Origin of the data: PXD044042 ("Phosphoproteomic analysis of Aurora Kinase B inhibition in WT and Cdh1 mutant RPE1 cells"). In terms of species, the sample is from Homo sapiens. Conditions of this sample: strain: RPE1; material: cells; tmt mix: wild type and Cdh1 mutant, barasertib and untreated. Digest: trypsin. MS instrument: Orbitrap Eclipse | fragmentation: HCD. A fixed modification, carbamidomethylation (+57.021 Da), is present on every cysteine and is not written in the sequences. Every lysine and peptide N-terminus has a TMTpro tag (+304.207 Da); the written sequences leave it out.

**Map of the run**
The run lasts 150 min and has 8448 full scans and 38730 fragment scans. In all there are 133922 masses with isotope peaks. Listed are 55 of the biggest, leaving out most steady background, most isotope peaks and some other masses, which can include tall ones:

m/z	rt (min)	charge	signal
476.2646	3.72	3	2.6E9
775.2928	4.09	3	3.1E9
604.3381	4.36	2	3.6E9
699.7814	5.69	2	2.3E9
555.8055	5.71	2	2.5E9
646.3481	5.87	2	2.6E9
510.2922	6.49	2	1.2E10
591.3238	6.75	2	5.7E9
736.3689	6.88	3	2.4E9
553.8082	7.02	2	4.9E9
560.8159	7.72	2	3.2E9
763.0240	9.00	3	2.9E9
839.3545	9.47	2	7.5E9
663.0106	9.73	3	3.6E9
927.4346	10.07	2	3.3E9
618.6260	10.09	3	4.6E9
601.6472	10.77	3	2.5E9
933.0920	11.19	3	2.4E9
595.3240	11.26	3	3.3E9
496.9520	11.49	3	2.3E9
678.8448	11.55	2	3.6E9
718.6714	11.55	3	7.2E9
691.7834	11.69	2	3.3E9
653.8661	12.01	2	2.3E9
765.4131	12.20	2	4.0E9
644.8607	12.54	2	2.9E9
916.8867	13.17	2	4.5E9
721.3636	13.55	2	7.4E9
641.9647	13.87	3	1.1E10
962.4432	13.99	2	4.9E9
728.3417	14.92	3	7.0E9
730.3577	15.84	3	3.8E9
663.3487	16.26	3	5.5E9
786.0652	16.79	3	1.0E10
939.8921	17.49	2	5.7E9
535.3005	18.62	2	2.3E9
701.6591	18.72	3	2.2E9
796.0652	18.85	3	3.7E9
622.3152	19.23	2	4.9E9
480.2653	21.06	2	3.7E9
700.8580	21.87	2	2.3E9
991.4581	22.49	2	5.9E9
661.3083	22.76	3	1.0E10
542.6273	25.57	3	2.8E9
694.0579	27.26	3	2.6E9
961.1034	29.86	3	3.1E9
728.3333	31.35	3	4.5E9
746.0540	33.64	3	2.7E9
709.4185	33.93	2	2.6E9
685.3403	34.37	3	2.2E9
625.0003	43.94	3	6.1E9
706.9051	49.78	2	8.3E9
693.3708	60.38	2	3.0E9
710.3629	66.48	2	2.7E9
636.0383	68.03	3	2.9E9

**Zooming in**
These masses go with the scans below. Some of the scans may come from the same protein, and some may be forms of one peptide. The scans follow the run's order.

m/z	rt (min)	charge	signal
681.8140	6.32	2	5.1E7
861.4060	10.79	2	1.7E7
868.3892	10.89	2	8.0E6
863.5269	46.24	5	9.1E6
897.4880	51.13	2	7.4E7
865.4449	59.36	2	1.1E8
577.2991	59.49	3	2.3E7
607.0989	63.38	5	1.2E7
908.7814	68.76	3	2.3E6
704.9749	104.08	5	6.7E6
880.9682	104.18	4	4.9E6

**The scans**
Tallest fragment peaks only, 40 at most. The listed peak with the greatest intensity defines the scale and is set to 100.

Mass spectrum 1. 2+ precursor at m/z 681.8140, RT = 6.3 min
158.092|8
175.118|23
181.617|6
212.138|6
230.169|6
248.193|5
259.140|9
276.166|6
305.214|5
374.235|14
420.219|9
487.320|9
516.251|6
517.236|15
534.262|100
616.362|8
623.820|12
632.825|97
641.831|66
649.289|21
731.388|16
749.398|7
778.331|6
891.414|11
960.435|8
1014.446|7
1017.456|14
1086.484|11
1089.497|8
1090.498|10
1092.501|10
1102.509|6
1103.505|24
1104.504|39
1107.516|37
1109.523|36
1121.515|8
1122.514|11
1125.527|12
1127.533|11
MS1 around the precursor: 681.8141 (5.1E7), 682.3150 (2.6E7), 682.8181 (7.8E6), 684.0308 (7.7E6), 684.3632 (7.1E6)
Best hit: S[Phospho]LEDNGSTR (very strong)
Protein: Tensin-1 (TNS1, Q9HBL0)
Assigned peaks: y5+ (534.26), parent-H3PO4++ (632.83), y1+ (175.12), y6+ (649.29), b4-H3PO4+ (731.39), y5-NH3+ (517.24), y8+ (891.41), y4+ (420.22), b2-H3PO4+ (487.32), y2-NH3+ (259.14), y1-NH3+ (158.09), b3-H3PO4+ (616.36), y5-H2O+ (516.25), y2+ (276.17), y7+ (778.33), cleaved tag (305.21)

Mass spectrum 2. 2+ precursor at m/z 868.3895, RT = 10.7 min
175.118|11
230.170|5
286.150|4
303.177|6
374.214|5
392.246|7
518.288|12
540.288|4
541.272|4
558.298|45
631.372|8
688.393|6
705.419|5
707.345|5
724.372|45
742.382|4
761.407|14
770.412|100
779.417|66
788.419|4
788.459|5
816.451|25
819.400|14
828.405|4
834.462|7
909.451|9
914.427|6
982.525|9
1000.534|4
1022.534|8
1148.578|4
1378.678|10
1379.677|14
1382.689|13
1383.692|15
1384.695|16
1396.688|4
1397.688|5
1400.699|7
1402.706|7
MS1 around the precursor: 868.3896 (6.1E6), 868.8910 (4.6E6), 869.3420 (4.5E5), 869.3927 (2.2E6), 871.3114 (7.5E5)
Best hit: SGS[Phospho]LGQPS[Phospho]PSAQR (very strong)
Protein: Tensin-1 (TNS1, Q9HBL0)
Assigned peaks: y5+ (558.30), y7-H3PO4+ (724.37), b6-H3PO4+ (816.45), parent-H3PO4++ (819.40), b3-H3PO4+ (518.29), y1+ (175.12), y9-H3PO4+ (909.45), y10-H3PO4+ (1022.53), b4-H3PO4+ (631.37), b1+ (392.25), b5-H3PO4+ (688.39), b6+ (914.43), y2+ (303.18), y3+ (374.21), y2-NH3+ (286.15), y5-NH3+ (541.27), y5-H2O+ (540.29)

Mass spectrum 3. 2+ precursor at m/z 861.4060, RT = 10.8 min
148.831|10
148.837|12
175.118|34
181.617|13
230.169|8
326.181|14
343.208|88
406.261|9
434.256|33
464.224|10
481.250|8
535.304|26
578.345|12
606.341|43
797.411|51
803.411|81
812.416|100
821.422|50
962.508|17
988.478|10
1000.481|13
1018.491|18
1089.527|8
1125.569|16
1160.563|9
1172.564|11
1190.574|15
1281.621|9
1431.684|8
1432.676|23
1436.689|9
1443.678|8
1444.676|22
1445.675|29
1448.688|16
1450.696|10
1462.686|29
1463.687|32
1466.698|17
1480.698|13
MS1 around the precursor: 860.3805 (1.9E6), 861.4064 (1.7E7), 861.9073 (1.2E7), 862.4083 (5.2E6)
Best hit: ETAPTSAYSS[Phospho]PAR (strong); or ETAPTSAYS[Phospho]SPAR (very weak)
The peaks do not settle the modification site.
Protein: Heat shock 70 kDa protein 12A (HSPA12A, O43301)
Assigned peaks, taking the likeliest candidate: parent-H3PO4++ (812.42), y3+ (343.21), b3+ (606.34), y1+ (175.12), b1+ (434.26), b2+ (535.30), y10-H3PO4+ (1018.49), b7+ (962.51), b8+ (1125.57), y12-H3PO4+ (1190.57), y3-NH3+ (326.18), a3+ (578.35), a1+ (406.26), b10-H3PO4+ (1281.62), y11-H3PO4+ (1089.53)

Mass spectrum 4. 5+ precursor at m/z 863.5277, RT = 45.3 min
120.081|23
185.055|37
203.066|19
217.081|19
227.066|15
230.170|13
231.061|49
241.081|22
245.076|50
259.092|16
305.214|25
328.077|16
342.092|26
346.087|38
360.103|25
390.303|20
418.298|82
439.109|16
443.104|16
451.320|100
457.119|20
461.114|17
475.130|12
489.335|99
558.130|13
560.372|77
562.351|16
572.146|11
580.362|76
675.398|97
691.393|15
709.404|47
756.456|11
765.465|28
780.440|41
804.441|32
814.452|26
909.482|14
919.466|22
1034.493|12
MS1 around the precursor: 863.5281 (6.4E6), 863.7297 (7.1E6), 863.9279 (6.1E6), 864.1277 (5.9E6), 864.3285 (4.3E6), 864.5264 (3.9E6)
Best hit: not identified

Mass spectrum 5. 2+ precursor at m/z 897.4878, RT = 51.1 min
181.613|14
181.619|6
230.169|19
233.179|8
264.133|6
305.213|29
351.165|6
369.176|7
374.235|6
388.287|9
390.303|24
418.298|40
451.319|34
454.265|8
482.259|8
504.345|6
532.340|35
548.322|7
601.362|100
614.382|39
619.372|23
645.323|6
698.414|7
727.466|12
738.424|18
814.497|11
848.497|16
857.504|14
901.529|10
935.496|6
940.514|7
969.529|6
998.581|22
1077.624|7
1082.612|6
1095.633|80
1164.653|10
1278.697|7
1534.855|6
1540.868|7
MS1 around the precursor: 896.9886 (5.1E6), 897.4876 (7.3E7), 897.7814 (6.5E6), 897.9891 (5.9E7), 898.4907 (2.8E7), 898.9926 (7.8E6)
Best hit: LNS[Phospho]PPSSIYK (very strong)
Protein: Fibronectin type III domain-containing protein 3B (FNDC3B, Q53EP0)
Assigned peaks: b3-H3PO4+ (601.36), y7+ (1095.63), b1+ (418.30), y2+ (614.38), b2+ (532.34), y1+ (451.32), cleaved tag (305.21), a1+ (390.30), y6+ (998.58), parent-H3PO4++ (848.50), y3+ (727.47), y4+ (814.50), y5+ (901.53), y8-H3PO4+ (1164.65), PPSSI internal (482.26), y7++ (548.32), y9-H3PO4+ (1278.70), y7-H2O+ (1077.62), b4-H3PO4+ (698.41), PPSS internal (369.18), b7-H3PO4+ (969.53), PPSSIY internal (645.32), a2+ (504.35), b8-H3PO4+ (1082.61)

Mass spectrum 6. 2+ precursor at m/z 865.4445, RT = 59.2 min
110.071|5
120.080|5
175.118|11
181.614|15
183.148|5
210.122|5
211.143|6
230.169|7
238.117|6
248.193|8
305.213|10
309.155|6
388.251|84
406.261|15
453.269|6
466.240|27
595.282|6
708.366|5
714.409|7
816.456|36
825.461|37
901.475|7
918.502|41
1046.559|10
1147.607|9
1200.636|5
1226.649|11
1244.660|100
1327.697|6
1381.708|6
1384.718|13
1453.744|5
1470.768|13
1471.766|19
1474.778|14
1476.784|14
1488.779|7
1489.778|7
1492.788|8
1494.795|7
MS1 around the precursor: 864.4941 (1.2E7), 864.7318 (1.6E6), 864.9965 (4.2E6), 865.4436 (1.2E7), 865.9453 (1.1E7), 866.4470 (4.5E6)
Best hit: T[Phospho]PTQPLLESGFR (very strong)
Protein: Tensin-1 (TNS1, Q9HBL0)
Assigned peaks: y11+ (1244.66), y8+ (918.50), parent-H3PO4++ (816.46), y4+ (466.24), y1+ (175.12), y11-H2O+ (1226.65), y9+ (1046.56), cleaved tag (305.21), y10+ (1147.61), y8-NH3+ (901.48), b4-H3PO4+ (714.41), y5+ (595.28), PLLE internal (453.27), PL internal (211.14), imm(F) (120.08), PL-CO internal (183.15), y6+ (708.37)

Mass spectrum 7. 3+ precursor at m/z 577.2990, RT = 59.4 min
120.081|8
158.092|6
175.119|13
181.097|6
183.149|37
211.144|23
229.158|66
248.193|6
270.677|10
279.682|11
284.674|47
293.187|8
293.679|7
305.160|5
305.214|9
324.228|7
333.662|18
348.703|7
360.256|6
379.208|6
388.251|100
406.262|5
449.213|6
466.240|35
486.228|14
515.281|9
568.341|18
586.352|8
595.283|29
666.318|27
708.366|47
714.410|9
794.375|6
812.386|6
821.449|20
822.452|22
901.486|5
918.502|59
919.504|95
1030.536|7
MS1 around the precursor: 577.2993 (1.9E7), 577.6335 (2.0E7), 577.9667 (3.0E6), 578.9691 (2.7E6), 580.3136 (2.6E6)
Same neutral mass as scan 6, in a different charge state and at about the same time. Recurring here: that scan's y1+, y4+, y5+, y6+ and y8+.
Best hit: T[Phospho]PTQPLLESGFR (very strong)
Protein: Tensin-1 (TNS1, Q9HBL0)
Assigned peaks: y8+ (918.50), y6+ (708.37), y4+ (466.24), y5+ (595.28), b3-H2O+ (666.32), y7+ (821.45), b1+ (486.23), y1+ (175.12), cleaved tag (305.21), b4-H3PO4+ (714.41), imm(F) (120.08), b3-H3PO4+ (586.35), PLL internal (324.23), b4-H2O+ (794.38), y3+ (379.21), b4+ (812.39), y4-NH3+ (449.21), y1-NH3+ (158.09), y2-NH3+ (305.16)

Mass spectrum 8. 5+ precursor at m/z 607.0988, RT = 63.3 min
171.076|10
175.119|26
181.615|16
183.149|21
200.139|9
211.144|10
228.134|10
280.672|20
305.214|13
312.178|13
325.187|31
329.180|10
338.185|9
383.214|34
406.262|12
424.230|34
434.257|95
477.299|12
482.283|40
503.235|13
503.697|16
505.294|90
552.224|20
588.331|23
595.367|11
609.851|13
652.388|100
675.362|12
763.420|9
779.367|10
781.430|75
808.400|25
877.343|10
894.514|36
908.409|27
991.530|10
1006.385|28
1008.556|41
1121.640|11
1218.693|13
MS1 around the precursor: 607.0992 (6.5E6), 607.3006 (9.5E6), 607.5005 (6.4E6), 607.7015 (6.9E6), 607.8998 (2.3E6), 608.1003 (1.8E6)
Best hit: EATSDPSRT[Phospho]PEEEPLNLEGLVAHR (weak); or EATSDPS[Phospho]RTPEEEPLNLEGLVAHR (very weak); or EATS[Phospho]DPSRTPEEEPLNLEGLVAHR (very weak)
The peaks do not settle the modification site.
Protein: Tensin-1 (TNS1, Q9HBL0)
Assigned peaks, taking the likeliest candidate: y6+ (652.39), b1+ (434.26), b2+ (505.29), y7+ (781.43), y9+ (1008.56), y4+ (482.28), y8+ (894.51), y3+ (383.21), PLN internal (325.19), y1+ (175.12), b5+ (808.40), b3-H2O+ (588.33), PL-CO internal (183.15), y11+ (1218.69), cleaved tag (305.21), y11++ (609.85), y2+ (312.18), a2+ (477.30), b4-H2O+ (675.36), a1+ (406.26), y10+ (1121.64), y5+ (595.37), LN internal (228.13), PL internal (211.14), y9-NH3+ (991.53), y7-H2O+ (763.42), LN-CO internal (200.14)

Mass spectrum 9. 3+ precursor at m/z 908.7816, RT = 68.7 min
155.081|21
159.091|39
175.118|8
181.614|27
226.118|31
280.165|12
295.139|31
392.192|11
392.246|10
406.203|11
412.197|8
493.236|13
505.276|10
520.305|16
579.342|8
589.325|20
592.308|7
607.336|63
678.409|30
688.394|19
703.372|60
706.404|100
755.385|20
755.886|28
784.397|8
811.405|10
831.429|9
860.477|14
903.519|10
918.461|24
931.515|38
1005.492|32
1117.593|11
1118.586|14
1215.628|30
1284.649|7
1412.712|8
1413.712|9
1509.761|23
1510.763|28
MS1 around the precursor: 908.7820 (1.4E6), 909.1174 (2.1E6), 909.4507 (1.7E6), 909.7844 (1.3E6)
Best hit: SQSVPGAWPGAS[Phospho]PLSSQPLSGSSR (very strong)
Protein: Tensin-1 (TNS1, Q9HBL0)
Assigned peaks: b4+ (706.40), b3+ (607.34), y7+ (703.37), imm(W) (159.09), b7+ (931.52), y10+ (1005.49), QP internal (226.12), a4+ (678.41), y12+ (1215.63), y16-H3PO4++ iso1 (755.89), y16-H3PO4+ iso1 (1510.76), y9+ (918.46), y16-H3PO4+ (1509.76), PG internal (155.08), b3-H2O+ (589.33), y16-H3PO4++ (755.39), b4-H2O+ (688.39), b2+ (520.31), b6+ (860.48), y11+ (1118.59), y5+ (493.24), b8+ (1117.59), y4+ (406.20), b1+ (392.25), a7+ (903.52), y8+ (831.43), y15-H3PO4+ iso1 (1413.71), a3+ (579.34), PGAW internal (412.20), y15-H3PO4+ (1412.71), y1+ (175.12), y13-H3PO4+ (1284.65)

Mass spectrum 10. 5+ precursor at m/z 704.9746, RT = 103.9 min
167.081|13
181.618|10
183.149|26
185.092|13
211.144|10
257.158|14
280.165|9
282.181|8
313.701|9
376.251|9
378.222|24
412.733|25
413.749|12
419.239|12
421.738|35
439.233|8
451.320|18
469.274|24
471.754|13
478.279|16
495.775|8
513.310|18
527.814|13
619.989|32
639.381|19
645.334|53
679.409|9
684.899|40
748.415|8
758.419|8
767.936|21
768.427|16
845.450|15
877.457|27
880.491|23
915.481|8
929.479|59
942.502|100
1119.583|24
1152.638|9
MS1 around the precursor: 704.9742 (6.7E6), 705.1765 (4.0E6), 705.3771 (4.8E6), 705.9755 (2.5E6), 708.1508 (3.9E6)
Best hit: AHLESLVASRPS[Phospho]PQPLAETPIPSLPEFPR (strong)
Protein: Tensin-1 (TNS1, Q9HBL0)
Assigned peaks: y8+ (942.50), b14++ (929.48), y5+ (645.33), b10++ (684.90), b5++ (421.74), b14+++ (619.99), PL-CO internal (183.15), b5-H2O++ (412.73), b6-H2O++ (469.27), b4++ (378.22), b14-H3PO4++ (880.49), b12-H3PO4++ (767.94), b2+ (513.31), b6++ (478.28), y7+ (845.45), b2++ (257.16), PS-H2O internal (167.08), y8++ (471.75), PS internal (185.09), b7++ (527.81), y3+ (419.24), PL internal (211.14), b1+ (376.25), y10+ (1152.64), b3++ (313.70), y6+ (758.42), PLA internal (282.18)

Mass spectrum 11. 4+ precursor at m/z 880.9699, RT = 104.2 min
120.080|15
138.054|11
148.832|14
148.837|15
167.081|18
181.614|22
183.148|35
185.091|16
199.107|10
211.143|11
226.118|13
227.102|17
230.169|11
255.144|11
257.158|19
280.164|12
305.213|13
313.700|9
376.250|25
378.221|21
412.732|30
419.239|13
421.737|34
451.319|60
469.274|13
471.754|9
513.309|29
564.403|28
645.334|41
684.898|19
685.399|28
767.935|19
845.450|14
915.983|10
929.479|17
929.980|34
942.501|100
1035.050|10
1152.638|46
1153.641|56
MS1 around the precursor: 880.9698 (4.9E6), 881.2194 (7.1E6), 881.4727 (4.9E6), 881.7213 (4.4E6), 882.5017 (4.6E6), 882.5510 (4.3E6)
The same neutral mass as scan 10, in a different charge state and at about the same time. Recurring here: scan 10's b10++, b14++, y3+, y5+, y7+, y8+, y8++ and y10+.
Best hit: AHLESLVASRPS[Phospho]PQPLAETPIPSLPEFPR (moderate); or AHLES[Phospho]LVASRPSPQPLAETPIPSLPEFPR (very weak)
The peaks do not settle the modification site.
Protein: Tensin-1 (TNS1, Q9HBL0)
Assigned peaks, taking the likeliest candidate: y8+ (942.50), y10+ iso1 (1153.64), y10+ (1152.64), y5+ (645.33), PL-CO internal (183.15), b5++ (421.74), b14++ iso1 (929.98), b5-H2O++ (412.73), b2+ (513.31), b10++ iso1 (685.40), b1+ (376.25), b4++ (378.22), b2++ (257.16), b12-H3PO4++ (767.94), b10++ (684.90), PS-H2O internal (167.08), b14++ (929.48), PE internal (227.10), PS internal (185.09), imm(F) (120.08), y7+ (845.45), b6-H2O++ (469.27), y3+ (419.24), PQ internal (226.12), cleaved tag (305.21), y2-NH3+ (255.14), PL internal (211.14), TP internal (199.11), b3++ (313.70), y8++ (471.75)

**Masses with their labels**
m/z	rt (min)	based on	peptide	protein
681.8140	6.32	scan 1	S[Phospho]LEDNGSTR	TNS1
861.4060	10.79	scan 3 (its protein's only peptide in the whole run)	ETAPTSAYSS[Phospho]PAR (site uncertain)	HSPA12A (rests on one peptide)
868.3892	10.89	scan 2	SGS[Phospho]LGQPS[Phospho]PSAQR	TNS1
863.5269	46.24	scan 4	unknown	-
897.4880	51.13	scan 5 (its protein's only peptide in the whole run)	LNS[Phospho]PPSSIYK	FNDC3B (rests on one peptide)
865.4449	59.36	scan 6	T[Phospho]PTQPLLESGFR	TNS1
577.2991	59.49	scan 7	T[Phospho]PTQPLLESGFR	TNS1
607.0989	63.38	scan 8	EATSDPSRT[Phospho]PEEEPLNLEGLVAHR (site uncertain)	TNS1
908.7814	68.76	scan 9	SQSVPGAWPGAS[Phospho]PLSSQPLSGSSR	TNS1
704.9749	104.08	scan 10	AHLESLVASRPS[Phospho]PQPLAETPIPSLPEFPR	TNS1
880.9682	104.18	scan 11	AHLESLVASRPS[Phospho]PQPLAETPIPSLPEFPR (site uncertain)	TNS1

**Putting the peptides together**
- Scans 1, 2, 6, 7, 8, 9, 10 and 11: 6 peptides of Tensin-1 (TNS1, Q9HBL0). These scans cover residues 103-111, 795-823, 856-879, 977-1000 and 1209-1233 of its 1839 residues.